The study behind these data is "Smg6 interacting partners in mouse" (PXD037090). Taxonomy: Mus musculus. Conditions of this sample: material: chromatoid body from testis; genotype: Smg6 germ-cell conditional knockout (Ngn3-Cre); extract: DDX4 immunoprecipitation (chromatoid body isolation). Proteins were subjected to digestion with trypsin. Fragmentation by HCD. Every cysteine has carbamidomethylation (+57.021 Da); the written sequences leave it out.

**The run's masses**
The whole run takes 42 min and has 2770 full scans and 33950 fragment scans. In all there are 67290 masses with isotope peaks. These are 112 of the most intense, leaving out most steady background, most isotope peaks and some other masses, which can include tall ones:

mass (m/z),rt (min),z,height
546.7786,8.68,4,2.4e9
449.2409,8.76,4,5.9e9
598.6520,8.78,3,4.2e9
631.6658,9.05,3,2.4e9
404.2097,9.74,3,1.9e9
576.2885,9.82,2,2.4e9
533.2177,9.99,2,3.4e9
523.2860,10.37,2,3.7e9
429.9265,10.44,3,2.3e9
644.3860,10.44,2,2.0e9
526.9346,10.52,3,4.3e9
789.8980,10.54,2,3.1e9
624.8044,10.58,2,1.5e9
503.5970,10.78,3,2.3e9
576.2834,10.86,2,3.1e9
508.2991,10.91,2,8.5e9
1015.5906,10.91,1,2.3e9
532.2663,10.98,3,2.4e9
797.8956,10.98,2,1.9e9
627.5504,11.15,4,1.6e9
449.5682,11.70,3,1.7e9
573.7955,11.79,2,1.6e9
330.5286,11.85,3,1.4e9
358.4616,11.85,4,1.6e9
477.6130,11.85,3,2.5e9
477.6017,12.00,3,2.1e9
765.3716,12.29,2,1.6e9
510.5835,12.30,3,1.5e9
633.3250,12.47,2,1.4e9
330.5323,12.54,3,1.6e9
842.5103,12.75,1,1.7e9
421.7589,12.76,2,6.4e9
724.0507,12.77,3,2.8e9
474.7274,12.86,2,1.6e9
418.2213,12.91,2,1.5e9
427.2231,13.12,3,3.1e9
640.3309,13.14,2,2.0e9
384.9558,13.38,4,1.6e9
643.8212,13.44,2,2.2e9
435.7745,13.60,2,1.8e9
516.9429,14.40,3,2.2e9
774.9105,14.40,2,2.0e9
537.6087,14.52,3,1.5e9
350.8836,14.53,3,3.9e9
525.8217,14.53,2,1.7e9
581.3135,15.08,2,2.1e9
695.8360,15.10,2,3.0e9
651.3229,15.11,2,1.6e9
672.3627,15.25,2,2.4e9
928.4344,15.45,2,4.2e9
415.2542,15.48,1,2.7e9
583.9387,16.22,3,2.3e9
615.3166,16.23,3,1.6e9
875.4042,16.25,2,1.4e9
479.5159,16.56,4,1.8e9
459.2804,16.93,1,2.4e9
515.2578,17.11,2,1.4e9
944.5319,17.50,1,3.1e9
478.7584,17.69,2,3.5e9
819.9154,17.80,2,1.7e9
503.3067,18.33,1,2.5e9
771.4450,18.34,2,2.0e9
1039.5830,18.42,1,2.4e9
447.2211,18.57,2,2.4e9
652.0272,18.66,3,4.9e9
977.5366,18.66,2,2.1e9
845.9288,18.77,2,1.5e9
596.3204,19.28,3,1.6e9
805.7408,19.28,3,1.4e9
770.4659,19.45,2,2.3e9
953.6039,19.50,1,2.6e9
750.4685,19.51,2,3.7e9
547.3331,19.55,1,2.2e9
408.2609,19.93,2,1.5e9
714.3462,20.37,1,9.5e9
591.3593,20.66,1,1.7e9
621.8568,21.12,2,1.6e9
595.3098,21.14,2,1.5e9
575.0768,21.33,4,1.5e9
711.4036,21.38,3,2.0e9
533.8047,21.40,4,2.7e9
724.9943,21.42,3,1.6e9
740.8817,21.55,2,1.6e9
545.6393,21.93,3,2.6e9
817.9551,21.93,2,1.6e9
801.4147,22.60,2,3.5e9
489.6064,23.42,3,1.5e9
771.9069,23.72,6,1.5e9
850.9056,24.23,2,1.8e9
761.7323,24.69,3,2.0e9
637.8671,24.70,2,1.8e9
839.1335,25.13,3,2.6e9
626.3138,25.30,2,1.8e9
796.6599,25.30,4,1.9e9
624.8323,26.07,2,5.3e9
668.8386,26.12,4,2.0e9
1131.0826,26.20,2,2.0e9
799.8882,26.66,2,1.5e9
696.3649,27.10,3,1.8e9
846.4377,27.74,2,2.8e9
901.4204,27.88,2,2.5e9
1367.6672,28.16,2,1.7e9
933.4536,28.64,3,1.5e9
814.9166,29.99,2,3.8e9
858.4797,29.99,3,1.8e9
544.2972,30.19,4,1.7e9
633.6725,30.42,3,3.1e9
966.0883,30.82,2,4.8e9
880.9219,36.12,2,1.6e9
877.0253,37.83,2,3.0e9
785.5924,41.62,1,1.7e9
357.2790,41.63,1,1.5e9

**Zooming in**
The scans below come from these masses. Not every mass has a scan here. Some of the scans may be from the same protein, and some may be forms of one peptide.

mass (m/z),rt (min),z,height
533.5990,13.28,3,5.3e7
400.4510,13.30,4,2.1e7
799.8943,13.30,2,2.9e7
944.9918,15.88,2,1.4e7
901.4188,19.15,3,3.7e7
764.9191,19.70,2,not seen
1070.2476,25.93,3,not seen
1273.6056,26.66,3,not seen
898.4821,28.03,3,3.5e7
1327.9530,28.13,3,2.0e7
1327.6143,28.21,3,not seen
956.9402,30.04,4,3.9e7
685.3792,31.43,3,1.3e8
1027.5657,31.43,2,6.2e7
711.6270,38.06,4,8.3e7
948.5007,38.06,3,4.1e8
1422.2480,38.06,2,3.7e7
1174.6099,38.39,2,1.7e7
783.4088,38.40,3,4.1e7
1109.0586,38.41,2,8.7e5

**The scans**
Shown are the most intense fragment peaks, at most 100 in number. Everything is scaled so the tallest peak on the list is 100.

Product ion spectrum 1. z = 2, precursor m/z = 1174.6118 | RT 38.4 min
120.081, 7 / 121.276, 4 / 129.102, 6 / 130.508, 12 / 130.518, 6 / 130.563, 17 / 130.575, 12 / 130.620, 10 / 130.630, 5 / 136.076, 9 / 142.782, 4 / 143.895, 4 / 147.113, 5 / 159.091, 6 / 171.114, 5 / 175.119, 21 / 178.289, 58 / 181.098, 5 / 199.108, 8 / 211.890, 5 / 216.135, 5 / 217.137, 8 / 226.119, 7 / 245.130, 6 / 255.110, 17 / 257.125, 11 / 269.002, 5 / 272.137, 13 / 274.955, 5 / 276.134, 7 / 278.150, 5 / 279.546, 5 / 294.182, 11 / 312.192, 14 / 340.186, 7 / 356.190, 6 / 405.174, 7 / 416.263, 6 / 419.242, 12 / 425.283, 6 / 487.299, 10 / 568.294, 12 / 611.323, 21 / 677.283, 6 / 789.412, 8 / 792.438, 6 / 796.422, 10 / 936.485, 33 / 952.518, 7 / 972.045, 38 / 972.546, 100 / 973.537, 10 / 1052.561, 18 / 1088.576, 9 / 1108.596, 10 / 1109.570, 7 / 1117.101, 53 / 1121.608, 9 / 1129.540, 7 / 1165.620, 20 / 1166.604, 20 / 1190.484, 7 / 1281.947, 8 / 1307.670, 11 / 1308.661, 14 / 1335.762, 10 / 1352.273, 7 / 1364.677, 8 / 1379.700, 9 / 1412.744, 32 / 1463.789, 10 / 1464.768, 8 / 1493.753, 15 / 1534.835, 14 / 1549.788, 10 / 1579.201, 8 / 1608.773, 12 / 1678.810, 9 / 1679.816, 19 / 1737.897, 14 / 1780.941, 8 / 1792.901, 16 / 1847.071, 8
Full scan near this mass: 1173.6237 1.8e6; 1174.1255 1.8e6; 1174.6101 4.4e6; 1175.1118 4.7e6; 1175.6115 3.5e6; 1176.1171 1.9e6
Putative IDs:
* DRPIEPLDLAVFWVEYVMR (90%)
Protein: UDP-glucuronosyltransferase 1A7 (Ugt1a7, Q6ZQM8) (or a close relative)
Peak identities: 120.081 immonium F; 136.076 immonium Y; 159.091 immonium W; 175.119 y1; 255.110 b2-NH3; 272.137 b2; 340.186 int PIE; 568.294 y4; 611.323 b5; 936.485 b8; 1108.596 y18-NH3++; 1117.101 y18++; 1129.540 y8; 1165.620 parent-H2O++; 1412.744 y11; 1534.835 b13-H2O; 1737.897 y14; 1780.941 b15
Another precursor seems to contribute: MLPTIIADNAGYDSADLVAQLR, 2+, precursor 1174.10. Ions: 416.263 y3; 487.299 y4; 972.546 y9; 1307.670 y12; 1678.810 y16

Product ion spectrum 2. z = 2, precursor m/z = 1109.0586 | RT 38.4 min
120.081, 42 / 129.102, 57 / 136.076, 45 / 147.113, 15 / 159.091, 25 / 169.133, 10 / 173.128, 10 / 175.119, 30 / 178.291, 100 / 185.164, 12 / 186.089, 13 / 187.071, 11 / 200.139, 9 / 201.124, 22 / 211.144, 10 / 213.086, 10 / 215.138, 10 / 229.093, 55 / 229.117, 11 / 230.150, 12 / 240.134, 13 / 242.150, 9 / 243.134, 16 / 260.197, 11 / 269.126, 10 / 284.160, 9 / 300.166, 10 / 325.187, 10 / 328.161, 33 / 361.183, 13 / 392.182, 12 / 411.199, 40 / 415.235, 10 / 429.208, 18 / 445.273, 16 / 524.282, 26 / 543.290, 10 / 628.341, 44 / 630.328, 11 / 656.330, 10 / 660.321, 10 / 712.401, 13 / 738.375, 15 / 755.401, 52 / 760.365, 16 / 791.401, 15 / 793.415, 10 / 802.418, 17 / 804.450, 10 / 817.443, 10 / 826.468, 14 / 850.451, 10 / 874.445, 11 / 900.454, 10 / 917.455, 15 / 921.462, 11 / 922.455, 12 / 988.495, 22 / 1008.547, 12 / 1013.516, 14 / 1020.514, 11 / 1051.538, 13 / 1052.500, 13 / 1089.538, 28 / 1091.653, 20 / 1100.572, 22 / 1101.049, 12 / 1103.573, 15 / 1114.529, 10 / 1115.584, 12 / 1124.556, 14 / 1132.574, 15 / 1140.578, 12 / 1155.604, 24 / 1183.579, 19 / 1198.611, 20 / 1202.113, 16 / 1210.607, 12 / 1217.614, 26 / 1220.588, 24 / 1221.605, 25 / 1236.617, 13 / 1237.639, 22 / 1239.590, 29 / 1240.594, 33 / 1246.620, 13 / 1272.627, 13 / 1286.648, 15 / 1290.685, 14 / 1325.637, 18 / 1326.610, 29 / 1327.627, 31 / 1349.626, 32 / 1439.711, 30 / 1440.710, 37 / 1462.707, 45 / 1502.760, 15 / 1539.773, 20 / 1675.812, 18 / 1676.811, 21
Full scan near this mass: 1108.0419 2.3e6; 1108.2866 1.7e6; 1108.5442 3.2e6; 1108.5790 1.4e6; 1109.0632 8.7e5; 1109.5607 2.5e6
Putative IDs:
* (carb)-GAGVTLNVLEMTADDLENALK (85%)
* something unlisted (15%)
Protein: UDP-glucuronosyltransferase 1A7 (Ugt1a7, Q6ZQM8) (or a close relative)
Peak identities: 129.102 y1-H2O; 147.113 y1; 229.093 b3; 260.197 y2; 300.166 a4; 328.161 b4; 411.199 b5-H2O; 429.208 b5; 445.273 y4; 524.282 b6-H2O; 628.341 a7; 656.330 b7; 738.375 b8-NH3; 755.401 b8; 802.418 y7; 917.455 y8; 988.495 y9; 1089.538 y10; 1220.588 y11; 1349.626 y12; 1462.707 y13; 1675.812 y15; 1676.811 y15 isotope

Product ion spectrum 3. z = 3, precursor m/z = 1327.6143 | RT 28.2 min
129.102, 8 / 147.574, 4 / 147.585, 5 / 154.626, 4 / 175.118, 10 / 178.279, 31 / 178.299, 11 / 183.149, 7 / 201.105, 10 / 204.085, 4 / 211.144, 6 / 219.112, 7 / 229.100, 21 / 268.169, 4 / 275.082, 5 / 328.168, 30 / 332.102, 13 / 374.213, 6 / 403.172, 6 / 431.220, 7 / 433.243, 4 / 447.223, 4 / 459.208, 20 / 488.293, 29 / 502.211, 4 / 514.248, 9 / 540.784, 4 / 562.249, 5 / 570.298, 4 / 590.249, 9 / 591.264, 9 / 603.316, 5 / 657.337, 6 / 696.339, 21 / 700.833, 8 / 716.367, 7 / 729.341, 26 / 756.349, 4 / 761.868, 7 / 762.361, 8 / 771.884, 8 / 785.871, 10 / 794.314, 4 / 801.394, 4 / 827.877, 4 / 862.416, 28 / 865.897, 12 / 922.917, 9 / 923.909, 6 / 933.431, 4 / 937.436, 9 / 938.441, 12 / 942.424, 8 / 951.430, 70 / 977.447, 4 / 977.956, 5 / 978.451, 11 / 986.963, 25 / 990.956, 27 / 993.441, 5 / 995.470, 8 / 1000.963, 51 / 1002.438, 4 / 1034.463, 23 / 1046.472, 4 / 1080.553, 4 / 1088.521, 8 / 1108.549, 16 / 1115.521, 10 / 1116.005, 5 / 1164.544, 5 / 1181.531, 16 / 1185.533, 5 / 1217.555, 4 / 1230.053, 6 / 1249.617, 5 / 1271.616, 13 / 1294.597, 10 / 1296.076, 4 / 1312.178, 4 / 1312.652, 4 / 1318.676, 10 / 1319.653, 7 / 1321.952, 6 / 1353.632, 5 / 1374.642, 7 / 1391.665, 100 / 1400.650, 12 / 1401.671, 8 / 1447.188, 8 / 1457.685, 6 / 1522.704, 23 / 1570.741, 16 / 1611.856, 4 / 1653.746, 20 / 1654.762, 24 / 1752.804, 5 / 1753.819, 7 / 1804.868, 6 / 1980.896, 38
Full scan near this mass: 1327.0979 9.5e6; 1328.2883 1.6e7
Putative IDs:
* AFITHSGSHGIYEGICNGVPMVMMPLFGDQMDNAKR (99%)
Protein: UDP-glucuronosyltransferase 1A7 (Ugt1a7, Q6ZQM8) (or a close relative)
Peak identities: 175.118 y1; 183.149 int PL-CO; 201.105 b2-H2O; 211.144 int PL; 219.112 b2; 229.100 int PM; 275.082 int CN; 328.168 int VPM; 332.102 int CNG; 433.243 b4; 459.208 int PMVM; 488.293 y4; 570.298 b5; 590.249 int PMVMM; 591.264 y10++; 603.316 y5; 657.337 b6; 696.339 y12++; 700.833 b13++; 729.341 b14++; 761.868 y13++; 785.871 b15++; 801.394 b8; 862.416 y7; 865.897 b16++; 922.917 b17++; 933.431 y16-H2O++; 938.441 b9; 942.424 y16++; 951.430 b18++; 977.447 y8; 990.956 y17++; 995.470 b10; 1000.963 b19++; 1034.463 y9; 1080.553 a11; 1108.549 b11; 1164.544 b22++; 1181.531 y10; 1230.053 b23++; 1271.616 b12; 1294.597 y11; 1321.952 parent-NH3+++; 1374.642 y12-NH3; 1391.665 y12; 1400.650 b13; 1457.685 b14; 1522.704 y13; 1570.741 b15; 1653.746 y14; 1654.762 y14 isotope; 1752.804 y15; 1753.819 y15 isotope; 1980.896 y17

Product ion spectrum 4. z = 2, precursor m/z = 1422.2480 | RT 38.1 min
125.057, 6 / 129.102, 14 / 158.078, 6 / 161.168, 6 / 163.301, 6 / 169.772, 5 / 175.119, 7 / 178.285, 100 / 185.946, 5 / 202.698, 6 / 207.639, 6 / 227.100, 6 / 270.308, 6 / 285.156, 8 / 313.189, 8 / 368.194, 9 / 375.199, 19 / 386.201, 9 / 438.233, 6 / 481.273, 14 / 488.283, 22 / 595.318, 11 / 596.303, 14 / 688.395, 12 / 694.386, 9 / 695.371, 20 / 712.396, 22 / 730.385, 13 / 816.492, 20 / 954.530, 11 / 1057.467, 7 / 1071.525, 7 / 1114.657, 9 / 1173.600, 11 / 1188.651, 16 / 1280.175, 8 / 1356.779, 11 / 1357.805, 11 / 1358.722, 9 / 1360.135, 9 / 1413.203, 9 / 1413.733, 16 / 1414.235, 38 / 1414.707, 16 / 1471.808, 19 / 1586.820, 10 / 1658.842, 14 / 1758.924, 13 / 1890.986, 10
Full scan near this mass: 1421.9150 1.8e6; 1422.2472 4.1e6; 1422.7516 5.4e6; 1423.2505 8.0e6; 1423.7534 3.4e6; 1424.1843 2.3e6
Putative IDs:
* GAGVTLNVLEMTADDLENALKTVINNK (99%)
Protein: UDP-glucuronosyltransferase 1A7 (Ugt1a7, Q6ZQM8) (or a close relative)
Peak identities: 129.102 y1-H2O; 285.156 b4; 368.194 b5-H2O; 375.199 y3; 386.201 b5; 481.273 b6-H2O; 488.283 y4; 595.318 b7-H2O; 596.303 b7-NH3; 688.395 y6; 694.386 b8-H2O; 695.371 b8-NH3; 712.396 b8; 816.492 y7; 954.530 b10; 1114.657 y10; 1280.175 y23++; 1356.779 y12; 1413.733 parent-NH3++; 1414.235 parent-NH3++ isotope; 1471.808 y13; 1586.820 y14; 1758.924 y16

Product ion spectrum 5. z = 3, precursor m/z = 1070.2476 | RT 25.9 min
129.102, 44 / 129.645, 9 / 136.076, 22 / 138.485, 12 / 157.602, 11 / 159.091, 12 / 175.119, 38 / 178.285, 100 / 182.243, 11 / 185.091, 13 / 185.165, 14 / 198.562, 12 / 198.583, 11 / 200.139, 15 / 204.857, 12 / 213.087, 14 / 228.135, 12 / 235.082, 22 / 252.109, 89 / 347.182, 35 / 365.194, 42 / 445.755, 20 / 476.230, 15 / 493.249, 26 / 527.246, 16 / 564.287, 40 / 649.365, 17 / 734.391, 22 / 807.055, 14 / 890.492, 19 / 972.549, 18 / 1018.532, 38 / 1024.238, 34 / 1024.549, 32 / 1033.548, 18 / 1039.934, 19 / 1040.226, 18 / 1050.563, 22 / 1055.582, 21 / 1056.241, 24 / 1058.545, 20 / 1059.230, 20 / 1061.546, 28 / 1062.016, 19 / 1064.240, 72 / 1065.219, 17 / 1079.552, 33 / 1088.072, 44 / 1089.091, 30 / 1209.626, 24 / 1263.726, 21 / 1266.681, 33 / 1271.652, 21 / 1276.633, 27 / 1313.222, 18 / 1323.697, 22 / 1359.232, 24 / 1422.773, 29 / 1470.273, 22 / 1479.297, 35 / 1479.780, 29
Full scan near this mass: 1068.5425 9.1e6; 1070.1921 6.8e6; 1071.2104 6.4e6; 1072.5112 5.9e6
Putative IDs:
* HNIQALLKDSIVQLCTTRPERPMAFLR picked at isotope +1 (90%)
Protein: cAMP-dependent protein kinase type I-alpha regulatory subunit (Prkar1a, Q9DBC7)
Peak identities: 175.119 y1; 235.082 b2-NH3; 252.109 b2; 347.182 b3-H2O; 365.194 b3; 445.755 y7++; 476.230 b4-NH3; 493.249 b4; 564.287 b5; 734.391 y6; 890.492 y7; 1064.240 parent-NH3+++; 1079.552 y18-NH3++; 1088.072 y18++; 1209.626 y20++; 1470.273 y25-NH3++

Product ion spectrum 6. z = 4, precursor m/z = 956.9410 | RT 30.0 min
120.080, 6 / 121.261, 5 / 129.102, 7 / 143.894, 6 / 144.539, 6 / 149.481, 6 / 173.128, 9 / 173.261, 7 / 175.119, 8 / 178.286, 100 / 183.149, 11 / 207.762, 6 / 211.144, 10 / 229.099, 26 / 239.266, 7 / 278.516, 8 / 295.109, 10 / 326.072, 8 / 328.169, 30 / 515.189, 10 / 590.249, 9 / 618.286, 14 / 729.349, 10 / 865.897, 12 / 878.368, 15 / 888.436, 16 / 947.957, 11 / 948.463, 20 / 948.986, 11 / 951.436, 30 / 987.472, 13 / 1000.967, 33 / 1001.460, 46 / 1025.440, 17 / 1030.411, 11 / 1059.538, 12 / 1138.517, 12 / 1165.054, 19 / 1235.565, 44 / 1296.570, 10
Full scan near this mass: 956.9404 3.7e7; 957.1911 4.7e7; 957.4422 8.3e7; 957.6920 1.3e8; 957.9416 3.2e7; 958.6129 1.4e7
Relative to scan 3, the neutral mass is about 156.09 Da lighter. Shared peaks include scan 3's b14++, b16++, b18++ and b19++. Shifted by that mass, divided by the ion's charge: that scan's y9 to 878.368 (y8 here), y10 to 1025.440 (y9 here), y11 to 1138.517 (y10 here), y12 to 1235.565 (y11 here), y12++ to 618.286 (y11++ here).
Putative IDs:
* AFITHSGSHGIYEGICNGVPMVMMPLFGDQMDNAK (60%)
* something unlisted (40%)
Protein: UDP-glucuronosyltransferase 1A7 (Ugt1a7, Q6ZQM8) (or a close relative), if the peptide is right
Peak identities: 120.080 immonium F; 129.102 y1-H2O; 328.169 int VPM; 590.249 int PMVMM; 618.286 y11++; 729.349 b14++; 865.897 b16++; 878.368 y8; 951.436 b18++; 1000.967 b19++; 1001.460 b19++ isotope; 1025.440 y9; 1138.517 y10; 1235.565 y11

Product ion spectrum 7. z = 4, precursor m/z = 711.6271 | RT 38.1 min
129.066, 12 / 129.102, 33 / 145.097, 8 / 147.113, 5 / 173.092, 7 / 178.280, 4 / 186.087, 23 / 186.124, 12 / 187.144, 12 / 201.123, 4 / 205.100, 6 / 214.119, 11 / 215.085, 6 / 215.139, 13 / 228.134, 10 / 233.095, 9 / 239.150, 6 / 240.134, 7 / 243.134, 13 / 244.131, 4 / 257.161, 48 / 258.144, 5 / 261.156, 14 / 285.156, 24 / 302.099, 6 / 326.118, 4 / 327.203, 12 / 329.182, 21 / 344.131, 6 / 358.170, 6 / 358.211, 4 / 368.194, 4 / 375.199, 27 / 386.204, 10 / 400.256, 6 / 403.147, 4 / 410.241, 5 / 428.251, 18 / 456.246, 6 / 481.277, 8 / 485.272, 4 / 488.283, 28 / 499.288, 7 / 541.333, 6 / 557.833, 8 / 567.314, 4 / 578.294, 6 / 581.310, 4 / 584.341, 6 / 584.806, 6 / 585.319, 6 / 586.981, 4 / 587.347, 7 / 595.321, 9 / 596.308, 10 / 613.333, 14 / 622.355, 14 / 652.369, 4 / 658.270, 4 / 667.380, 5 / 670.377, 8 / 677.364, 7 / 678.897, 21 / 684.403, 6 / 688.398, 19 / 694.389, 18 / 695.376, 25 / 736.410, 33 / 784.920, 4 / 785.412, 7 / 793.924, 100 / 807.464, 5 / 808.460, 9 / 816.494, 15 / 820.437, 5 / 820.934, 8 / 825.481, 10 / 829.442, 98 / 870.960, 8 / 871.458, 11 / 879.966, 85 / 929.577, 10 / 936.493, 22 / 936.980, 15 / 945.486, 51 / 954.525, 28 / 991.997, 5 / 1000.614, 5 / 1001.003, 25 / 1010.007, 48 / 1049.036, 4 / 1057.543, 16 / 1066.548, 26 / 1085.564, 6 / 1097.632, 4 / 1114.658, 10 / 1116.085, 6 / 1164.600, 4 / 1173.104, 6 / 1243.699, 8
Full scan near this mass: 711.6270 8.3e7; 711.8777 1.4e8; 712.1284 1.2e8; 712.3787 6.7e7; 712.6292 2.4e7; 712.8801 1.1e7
Same neutral mass as scan 4, at another charge and at about the same time. The peaks in common include that scan's b4, b5, b10, y3, y4, y6, y7 and y10.
Putative IDs:
* GAGVTLNVLEMTADDLENALKTVINNK (99%)
Protein: UDP-glucuronosyltransferase 1A7 (Ugt1a7, Q6ZQM8) (or a close relative)
Peak identities: 129.066 b2; 129.102 y1-H2O; 145.097 int TA-CO; 147.113 y1; 173.092 int TA; 186.087 b3; 186.124 int NV-CO; 187.144 int TL-CO; 201.123 int VT; 205.100 int MT-CO; 214.119 int NV; 215.085 int MT-H2O; 215.139 int TL; 228.134 int LN; 233.095 int MT; 240.134 int GVT-H2O; 243.134 int LE; 244.131 y2-NH3; 257.161 a4; 258.144 int GVT; 261.156 y2; 285.156 b4; 302.099 int ADD; 327.203 int LNV; 329.182 int TLN; 358.170 y3-NH3; 358.211 a5; 368.194 b5-H2O; 375.199 y3; 386.204 b5; 403.147 int TADD; 428.251 int VTLN; 456.246 int NVLE; 481.277 b6-H2O; 488.283 y4; 499.288 b6; 557.833 y10++; 586.981 y16+++; 587.347 y5; 595.321 b7-H2O; 596.308 b7-NH3; 613.333 b7; 622.355 y11++; 678.897 y12++; 688.398 y6; 694.389 b8-H2O; 695.376 b8-NH3; 736.410 y13++; 784.920 y14-H2O++; 785.412 y14-NH3++; 793.924 y14++; 808.460 b9-NH3; 816.494 y7; 820.437 y15-H2O++; 820.934 y15-NH3++; 825.481 b9; 829.442 y15++; 870.960 y16-H2O++; 871.458 y16-NH3++; 879.966 y16++; 929.577 y8; 936.980 y17-NH3++; 945.486 y17++; 954.525 b10; 1000.614 y9; 1001.003 y18-H2O++; 1010.007 y18++; 1057.543 y19-H2O++; 1066.548 y19++; 1085.564 b11; 1097.632 y10-NH3; 1114.658 y10; 1116.085 y20++; 1164.600 y21-NH3++; 1173.104 y21++; 1243.699 y11

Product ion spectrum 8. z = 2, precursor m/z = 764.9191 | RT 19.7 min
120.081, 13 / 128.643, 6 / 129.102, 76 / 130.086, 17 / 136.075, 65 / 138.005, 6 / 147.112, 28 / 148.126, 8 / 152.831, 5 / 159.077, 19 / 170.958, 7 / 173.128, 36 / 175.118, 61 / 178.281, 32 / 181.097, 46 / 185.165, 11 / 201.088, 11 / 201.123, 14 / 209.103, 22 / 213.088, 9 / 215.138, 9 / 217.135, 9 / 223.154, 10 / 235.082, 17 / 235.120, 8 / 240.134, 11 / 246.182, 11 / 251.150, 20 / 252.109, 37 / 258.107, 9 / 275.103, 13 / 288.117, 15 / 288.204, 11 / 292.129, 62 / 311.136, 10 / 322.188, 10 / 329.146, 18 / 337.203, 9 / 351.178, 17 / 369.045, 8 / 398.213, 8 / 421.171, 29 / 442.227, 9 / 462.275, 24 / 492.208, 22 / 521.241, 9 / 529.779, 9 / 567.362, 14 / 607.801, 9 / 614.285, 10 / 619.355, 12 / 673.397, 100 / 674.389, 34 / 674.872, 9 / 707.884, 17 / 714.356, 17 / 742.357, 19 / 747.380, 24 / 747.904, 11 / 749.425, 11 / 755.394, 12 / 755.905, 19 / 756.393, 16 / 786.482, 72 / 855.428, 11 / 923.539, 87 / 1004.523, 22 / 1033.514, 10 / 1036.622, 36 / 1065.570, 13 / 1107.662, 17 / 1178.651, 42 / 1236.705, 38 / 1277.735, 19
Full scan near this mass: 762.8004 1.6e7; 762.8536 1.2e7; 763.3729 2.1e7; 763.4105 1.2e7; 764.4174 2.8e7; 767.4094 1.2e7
Putative IDs:
* YQEALHLGSQLLR picked at isotope +1 (90%)
* NHVLEFKEIMLR (5%)
More than one peptide fits the precursor and some of the fragments.
Peak identities, taking the likeliest candidate: 136.075 immonium Y; 175.118 y1; 201.088 int EA; 223.154 int LH-CO; 251.150 int LH; 258.107 int QE; 275.103 b2-NH3; 288.204 y2; 292.129 b2; 311.136 int QEA-H2O; 322.188 int ALH; 329.146 int QEA; 337.203 y6++; 421.171 b3; 442.227 int QEAL; 462.275 y8++; 492.208 b4; 673.397 y6; 714.356 a6; 742.357 b6; 755.905 parent-NH3++; 786.482 y7; 855.428 b7; 923.539 y8; 1036.622 y9; 1107.662 y10; 1236.705 y11

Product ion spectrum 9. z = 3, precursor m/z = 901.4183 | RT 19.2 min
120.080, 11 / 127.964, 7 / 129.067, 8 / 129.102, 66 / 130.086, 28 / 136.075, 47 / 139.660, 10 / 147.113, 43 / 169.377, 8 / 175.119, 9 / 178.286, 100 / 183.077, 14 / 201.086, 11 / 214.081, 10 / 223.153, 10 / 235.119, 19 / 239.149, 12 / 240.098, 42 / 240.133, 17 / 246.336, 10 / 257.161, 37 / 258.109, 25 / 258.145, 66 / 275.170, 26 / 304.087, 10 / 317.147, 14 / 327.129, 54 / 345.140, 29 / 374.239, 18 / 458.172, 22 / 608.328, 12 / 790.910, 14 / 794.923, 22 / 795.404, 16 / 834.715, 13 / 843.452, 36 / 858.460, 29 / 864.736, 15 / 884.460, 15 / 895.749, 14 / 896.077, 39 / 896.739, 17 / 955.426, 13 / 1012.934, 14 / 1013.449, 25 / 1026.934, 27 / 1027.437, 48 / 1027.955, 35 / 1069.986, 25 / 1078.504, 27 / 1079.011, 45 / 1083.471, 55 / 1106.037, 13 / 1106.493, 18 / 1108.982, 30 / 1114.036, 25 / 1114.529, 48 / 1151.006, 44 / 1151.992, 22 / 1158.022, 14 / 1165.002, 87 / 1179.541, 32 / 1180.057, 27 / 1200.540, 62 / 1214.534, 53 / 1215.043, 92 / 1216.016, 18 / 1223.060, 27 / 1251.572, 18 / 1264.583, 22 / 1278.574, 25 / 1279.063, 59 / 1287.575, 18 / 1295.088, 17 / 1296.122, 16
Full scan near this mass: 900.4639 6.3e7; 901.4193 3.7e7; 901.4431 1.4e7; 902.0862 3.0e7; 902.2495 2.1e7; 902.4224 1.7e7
Putative IDs:
* (ac)-ASGSMATSEEERSLRECELYVQK (99%)
Protein: cAMP-dependent protein kinase type I-alpha regulatory subunit (Prkar1a, Q9DBC7)
Peak identities: 129.102 y1-H2O; 130.086 y1-NH3; 136.075 immonium Y; 147.113 y1; 183.077 b2-H2O; 201.086 b2; 240.098 b3-H2O; 257.161 y2-H2O; 258.109 b3; 258.145 y2-NH3; 275.170 y2; 327.129 b4-H2O; 345.140 b4; 374.239 y3; 458.172 b5-H2O; 790.910 y12++; 834.715 y21+++; 895.749 parent-NH3+++; 896.077 parent-NH3+++ isotope; 1026.934 b18++; 1027.437 b18++ isotope; 1069.986 y17-NH3++; 1078.504 y17++; 1079.011 y17++ isotope; 1083.471 b19++; 1114.036 y18++; 1114.529 y18++ isotope; 1165.002 b20++; 1179.541 y19++; 1214.534 b21++; 1215.043 b21++ isotope; 1223.060 y20++; 1251.572 y21++; 1278.574 b22++; 1295.088 y22++

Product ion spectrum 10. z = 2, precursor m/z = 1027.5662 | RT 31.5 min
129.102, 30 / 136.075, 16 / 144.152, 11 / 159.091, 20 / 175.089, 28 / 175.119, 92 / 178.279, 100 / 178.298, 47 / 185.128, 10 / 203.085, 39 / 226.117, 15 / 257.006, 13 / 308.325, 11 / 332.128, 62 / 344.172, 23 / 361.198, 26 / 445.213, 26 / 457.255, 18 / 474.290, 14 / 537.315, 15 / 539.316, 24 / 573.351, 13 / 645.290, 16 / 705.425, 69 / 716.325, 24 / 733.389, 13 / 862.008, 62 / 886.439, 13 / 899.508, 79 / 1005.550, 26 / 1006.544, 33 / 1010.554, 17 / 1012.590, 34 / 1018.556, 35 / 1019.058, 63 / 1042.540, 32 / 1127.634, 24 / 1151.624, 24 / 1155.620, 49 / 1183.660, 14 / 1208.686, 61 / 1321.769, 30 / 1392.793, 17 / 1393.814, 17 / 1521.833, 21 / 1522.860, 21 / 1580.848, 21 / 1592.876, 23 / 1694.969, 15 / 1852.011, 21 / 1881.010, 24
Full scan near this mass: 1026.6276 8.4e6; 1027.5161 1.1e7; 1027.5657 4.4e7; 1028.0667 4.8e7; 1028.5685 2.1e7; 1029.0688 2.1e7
Putative IDs:
* AMEIAEALGRIPQTVLWR (99%)
Protein: UDP-glucuronosyltransferase 1A7 (Ugt1a7, Q6ZQM8) (or a close relative)
Peak identities: 159.091 immonium W; 175.089 a2; 175.119 y1; 185.128 int IA; 203.085 b2; 226.117 int PQ; 332.128 b3; 344.172 y2-NH3; 361.198 y2; 445.213 b4; 457.255 y3-NH3; 474.290 y3; 539.316 int PQTVL; 573.351 y4; 645.290 b6; 705.425 y12++; 716.325 b7; 862.008 y15++; 886.439 b9; 899.508 y7; 1012.590 y8; 1018.556 parent-H2O++; 1019.058 parent-NH3++; 1042.540 b10; 1155.620 b11; 1208.686 y10-NH3; 1321.769 y11-NH3; 1392.793 y12-NH3; 1521.833 y13-NH3; 1580.848 b15; 1592.876 y14-NH3

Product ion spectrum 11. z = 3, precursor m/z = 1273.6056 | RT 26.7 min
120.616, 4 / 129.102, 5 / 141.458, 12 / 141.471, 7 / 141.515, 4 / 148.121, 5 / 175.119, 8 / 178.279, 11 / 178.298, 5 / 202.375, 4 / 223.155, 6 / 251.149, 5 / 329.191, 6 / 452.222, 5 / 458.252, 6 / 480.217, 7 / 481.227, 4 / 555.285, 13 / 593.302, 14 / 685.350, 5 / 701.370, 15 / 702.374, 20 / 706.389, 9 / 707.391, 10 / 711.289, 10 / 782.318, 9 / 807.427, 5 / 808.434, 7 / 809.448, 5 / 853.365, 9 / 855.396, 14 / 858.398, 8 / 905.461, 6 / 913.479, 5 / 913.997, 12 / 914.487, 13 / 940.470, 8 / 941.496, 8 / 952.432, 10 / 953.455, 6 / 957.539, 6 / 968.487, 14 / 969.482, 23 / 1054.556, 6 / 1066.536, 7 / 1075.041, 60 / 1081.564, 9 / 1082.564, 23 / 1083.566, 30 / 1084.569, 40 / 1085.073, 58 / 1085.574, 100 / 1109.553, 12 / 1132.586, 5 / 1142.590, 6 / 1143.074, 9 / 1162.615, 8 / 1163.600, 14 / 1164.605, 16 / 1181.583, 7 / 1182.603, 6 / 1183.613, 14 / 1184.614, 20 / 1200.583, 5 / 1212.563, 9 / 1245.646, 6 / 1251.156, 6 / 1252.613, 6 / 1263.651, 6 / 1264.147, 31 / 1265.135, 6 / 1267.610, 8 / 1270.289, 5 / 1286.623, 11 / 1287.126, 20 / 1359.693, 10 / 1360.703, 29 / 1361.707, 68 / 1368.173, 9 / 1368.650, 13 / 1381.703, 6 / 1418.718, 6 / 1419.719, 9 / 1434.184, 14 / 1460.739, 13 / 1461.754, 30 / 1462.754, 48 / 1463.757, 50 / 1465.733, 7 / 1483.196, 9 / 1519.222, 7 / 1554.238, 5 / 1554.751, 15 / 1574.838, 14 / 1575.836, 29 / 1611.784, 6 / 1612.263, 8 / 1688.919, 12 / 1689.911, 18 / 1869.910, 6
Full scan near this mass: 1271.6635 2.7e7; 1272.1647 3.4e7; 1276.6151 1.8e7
Putative IDs:
* ALCNHDAAVMYPN(deam)PDPLETQSGVLDFYGQRPWR (85%)
* something unlisted (15%)
Protein: Trafficking protein particle complex subunit 11 (Trappc11, B2RXC1)
Peak identities: 175.119 y1; 458.252 y3; 555.285 y8++; 711.289 b6; 782.318 b7; 853.365 b8; 905.461 y15++; 952.432 b9; 1066.536 y18-NH3++; 1075.041 y18++; 1109.553 y8; 1267.610 parent-H2O+++; 1287.126 y22++; 1368.650 y23++; 1418.718 y11-H2O; 1419.719 y11-NH3; 1434.184 y24++; 1519.222 y26++; 1554.751 y27++; 1612.263 y28++

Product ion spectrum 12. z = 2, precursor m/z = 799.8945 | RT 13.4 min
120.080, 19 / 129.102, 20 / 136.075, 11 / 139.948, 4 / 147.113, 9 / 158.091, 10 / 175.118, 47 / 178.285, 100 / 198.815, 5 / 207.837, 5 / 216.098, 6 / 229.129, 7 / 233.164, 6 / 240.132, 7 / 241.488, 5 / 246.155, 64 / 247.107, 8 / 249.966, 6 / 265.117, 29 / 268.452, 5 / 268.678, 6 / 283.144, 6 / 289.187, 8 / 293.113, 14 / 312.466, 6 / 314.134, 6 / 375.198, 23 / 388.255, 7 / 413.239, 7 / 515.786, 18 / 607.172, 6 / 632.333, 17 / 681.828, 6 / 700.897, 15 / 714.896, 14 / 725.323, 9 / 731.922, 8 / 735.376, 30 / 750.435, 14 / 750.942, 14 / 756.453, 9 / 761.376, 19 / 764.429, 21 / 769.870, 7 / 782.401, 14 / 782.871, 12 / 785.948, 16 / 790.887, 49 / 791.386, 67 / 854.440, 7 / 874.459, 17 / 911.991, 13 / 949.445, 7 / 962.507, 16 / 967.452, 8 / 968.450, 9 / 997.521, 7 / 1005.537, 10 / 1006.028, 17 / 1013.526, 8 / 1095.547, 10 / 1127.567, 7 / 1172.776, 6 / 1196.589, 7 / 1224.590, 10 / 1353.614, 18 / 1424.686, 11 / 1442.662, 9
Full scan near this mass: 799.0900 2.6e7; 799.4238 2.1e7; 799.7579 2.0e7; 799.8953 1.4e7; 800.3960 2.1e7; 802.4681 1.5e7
Putative IDs:
* EYFERLEKEEAR (99%)
Protein: cAMP-dependent protein kinase type I-alpha regulatory subunit (Prkar1a, Q9DBC7)
Peak identities: 120.080 immonium F; 136.075 immonium Y; 158.091 y1-NH3; 175.118 y1; 229.129 y2-NH3; 246.155 y2; 265.117 a2; 293.113 b2; 375.198 y3; 515.786 y8++; 632.333 y5; 725.323 b5; 735.376 y11++; 761.376 y6; 790.887 parent-H2O++; 791.386 parent-NH3++; 874.459 y7; 949.445 b7-H2O; 967.452 b7; 968.450 b7 isotope; 1013.526 y8-NH3; 1095.547 b8; 1196.589 a9; 1224.590 b9; 1353.614 b10; 1424.686 b11

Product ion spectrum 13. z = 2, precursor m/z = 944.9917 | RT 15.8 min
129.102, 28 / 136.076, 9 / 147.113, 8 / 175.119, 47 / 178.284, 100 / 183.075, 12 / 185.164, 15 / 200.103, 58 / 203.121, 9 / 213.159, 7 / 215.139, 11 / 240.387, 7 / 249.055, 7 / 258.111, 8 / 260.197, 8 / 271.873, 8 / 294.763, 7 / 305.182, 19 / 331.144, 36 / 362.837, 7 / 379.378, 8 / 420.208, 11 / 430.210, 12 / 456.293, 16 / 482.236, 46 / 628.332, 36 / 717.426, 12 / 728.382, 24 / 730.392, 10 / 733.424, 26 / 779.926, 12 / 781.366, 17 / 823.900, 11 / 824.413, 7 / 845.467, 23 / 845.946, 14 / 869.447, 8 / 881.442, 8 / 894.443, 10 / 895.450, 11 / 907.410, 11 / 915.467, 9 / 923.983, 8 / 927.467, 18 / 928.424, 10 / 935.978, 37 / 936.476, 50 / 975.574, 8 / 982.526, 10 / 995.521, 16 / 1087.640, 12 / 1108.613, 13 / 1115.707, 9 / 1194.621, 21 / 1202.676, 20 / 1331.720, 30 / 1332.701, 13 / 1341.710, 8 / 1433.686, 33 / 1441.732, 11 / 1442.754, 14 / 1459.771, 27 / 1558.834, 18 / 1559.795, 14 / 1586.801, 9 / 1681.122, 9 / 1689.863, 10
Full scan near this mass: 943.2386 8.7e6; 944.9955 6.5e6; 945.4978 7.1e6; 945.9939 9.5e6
Putative IDs:
* AQMVQEDLEKTRAELK (99%)
Protein: Moesin (Msn, P26041)
Peak identities: 129.102 y1-H2O; 147.113 y1; 183.075 b2-NH3; 200.103 b2; 260.197 y2; 331.144 b3; 430.210 b4; 717.426 y6; 730.392 y12++; 779.926 y13++; 936.476 parent-NH3++; 1087.640 y9; 1202.676 y10; 1331.720 y11; 1442.754 y12-NH3; 1459.771 y12; 1558.834 y13

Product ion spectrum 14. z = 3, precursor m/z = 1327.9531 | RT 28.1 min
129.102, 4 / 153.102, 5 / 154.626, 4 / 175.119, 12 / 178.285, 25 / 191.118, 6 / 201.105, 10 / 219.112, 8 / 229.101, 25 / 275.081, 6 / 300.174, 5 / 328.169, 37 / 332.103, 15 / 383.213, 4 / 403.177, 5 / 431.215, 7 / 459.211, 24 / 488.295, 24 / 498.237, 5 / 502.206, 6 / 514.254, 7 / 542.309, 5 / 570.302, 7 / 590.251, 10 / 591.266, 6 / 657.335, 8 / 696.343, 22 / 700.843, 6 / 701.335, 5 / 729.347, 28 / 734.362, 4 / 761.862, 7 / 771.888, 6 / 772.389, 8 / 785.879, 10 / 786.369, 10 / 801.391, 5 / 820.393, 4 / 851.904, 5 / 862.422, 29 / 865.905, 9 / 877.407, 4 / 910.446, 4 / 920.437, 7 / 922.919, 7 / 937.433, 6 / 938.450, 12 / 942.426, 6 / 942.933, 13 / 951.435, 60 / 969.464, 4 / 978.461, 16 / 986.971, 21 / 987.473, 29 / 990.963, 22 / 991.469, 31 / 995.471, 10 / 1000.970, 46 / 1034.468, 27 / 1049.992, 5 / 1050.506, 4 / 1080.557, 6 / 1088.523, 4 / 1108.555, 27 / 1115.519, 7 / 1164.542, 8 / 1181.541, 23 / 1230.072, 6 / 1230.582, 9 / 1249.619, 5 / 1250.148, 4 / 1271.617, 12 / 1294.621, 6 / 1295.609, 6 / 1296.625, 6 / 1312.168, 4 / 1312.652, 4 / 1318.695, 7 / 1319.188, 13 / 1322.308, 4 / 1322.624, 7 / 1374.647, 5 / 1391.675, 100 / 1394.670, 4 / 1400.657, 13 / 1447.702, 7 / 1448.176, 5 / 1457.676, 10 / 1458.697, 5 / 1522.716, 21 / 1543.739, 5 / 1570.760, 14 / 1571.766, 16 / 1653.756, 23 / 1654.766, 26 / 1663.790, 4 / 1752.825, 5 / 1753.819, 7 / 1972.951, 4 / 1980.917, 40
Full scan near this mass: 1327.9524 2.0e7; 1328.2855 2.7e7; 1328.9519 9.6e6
Putative IDs:
* AFITHSGSHGIYEGICNGVPMVMMPLFGDQMDNAKR picked at isotope +1 (99%)
Protein: UDP-glucuronosyltransferase 1A7 (Ugt1a7, Q6ZQM8) (or a close relative)
Peak identities: 175.119 y1; 191.118 a2; 201.105 b2-H2O; 219.112 b2; 229.101 int PM; 275.081 int CN; 328.169 int VPM; 332.103 int CNG; 459.211 int PMVM; 488.295 y4; 498.237 b10++; 542.309 a5; 570.302 b5; 590.251 int PMVMM; 591.266 y10++; 657.335 b6; 696.343 y12++; 700.843 b13++; 729.347 b14++; 734.362 y6; 761.862 y13++; 785.879 b15++; 801.391 b8; 862.422 y7; 865.905 b16++; 920.437 b9-H2O; 922.919 b17++; 938.450 b9; 942.426 y16++; 942.933 y16++ isotope; 951.435 b18++; 990.963 y17++; 991.469 y17++ isotope; 995.471 b10; 1000.970 b19++; 1034.468 y9; 1080.557 a11; 1108.555 b11; 1164.542 b22++; 1181.541 y10; 1230.072 b23++; 1230.582 b23++ isotope; 1271.617 b12; 1294.621 y11; 1374.647 y12-NH3; 1391.675 y12; 1400.657 b13; 1457.676 b14; 1522.716 y13; 1570.760 b15; 1571.766 b15 isotope; 1653.756 y14; 1654.766 y14 isotope; 1752.825 y15; 1753.819 y15 isotope; 1980.917 y17

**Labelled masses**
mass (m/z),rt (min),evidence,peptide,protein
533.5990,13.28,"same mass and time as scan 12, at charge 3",EYFERLEKEEAR,Prkar1a
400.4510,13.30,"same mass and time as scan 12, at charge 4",EYFERLEKEEAR,Prkar1a
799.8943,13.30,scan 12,EYFERLEKEEAR,Prkar1a
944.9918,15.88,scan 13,AQMVQEDLEKTRAELK,Msn
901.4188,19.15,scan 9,(ac)-ASGSMATSEEERSLRECELYVQK,Prkar1a
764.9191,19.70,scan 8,YQEALHLGSQLLR picked at isotope +1,-
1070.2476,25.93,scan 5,HNIQALLKDSIVQLCTTRPERPMAFLR picked at isotope +1,Prkar1a
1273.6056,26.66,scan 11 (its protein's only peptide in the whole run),ALCNHDAAVMYPN(deam)PDPLETQSGVLDFYGQRPWR,Trappc11 (rests on one peptide)
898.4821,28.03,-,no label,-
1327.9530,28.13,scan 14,AFITHSGSHGIYEGICNGVPMVMMPLFGDQMDNAKR picked at isotope +1,Ugt1a7 (or a close relative)
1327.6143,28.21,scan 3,AFITHSGSHGIYEGICNGVPMVMMPLFGDQMDNAKR,Ugt1a7 (or a close relative)
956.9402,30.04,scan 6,AFITHSGSHGIYEGICNGVPMVMMPLFGDQMDNAK (uncertain),"Ugt1a7 (or a close relative), if the peptide is right"
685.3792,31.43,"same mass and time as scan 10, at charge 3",AMEIAEALGRIPQTVLWR,Ugt1a7 (or a close relative)
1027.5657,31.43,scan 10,AMEIAEALGRIPQTVLWR,Ugt1a7 (or a close relative)
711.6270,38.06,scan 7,GAGVTLNVLEMTADDLENALKTVINNK,Ugt1a7 (or a close relative)
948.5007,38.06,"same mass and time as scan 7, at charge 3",GAGVTLNVLEMTADDLENALKTVINNK,Ugt1a7 (or a close relative)
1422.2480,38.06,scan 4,GAGVTLNVLEMTADDLENALKTVINNK,Ugt1a7 (or a close relative)
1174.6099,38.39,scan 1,DRPIEPLDLAVFWVEYVMR,Ugt1a7 (or a close relative)
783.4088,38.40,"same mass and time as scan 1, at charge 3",DRPIEPLDLAVFWVEYVMR,Ugt1a7 (or a close relative)
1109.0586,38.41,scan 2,(carb)-GAGVTLNVLEMTADDLENALK,Ugt1a7 (or a close relative)

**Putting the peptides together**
- Scans 1, 2, 3, 4, 7, 10 and 14: 5 peptides of UDP-glucuronosyltransferase 1A7 (Ugt1a7, Q6ZQM8). These scans cover residues 317-334, 366-401, 406-432 and 447-465 of its 531 residues. Each could also come from a close relative. Scan 6 may belong here too.
- Scans 5, 9 and 12: 3 peptides of cAMP-dependent protein kinase type I-alpha regulatory subunit (Prkar1a, Q9DBC7). These scans cover residues 2-63 of its 381 residues.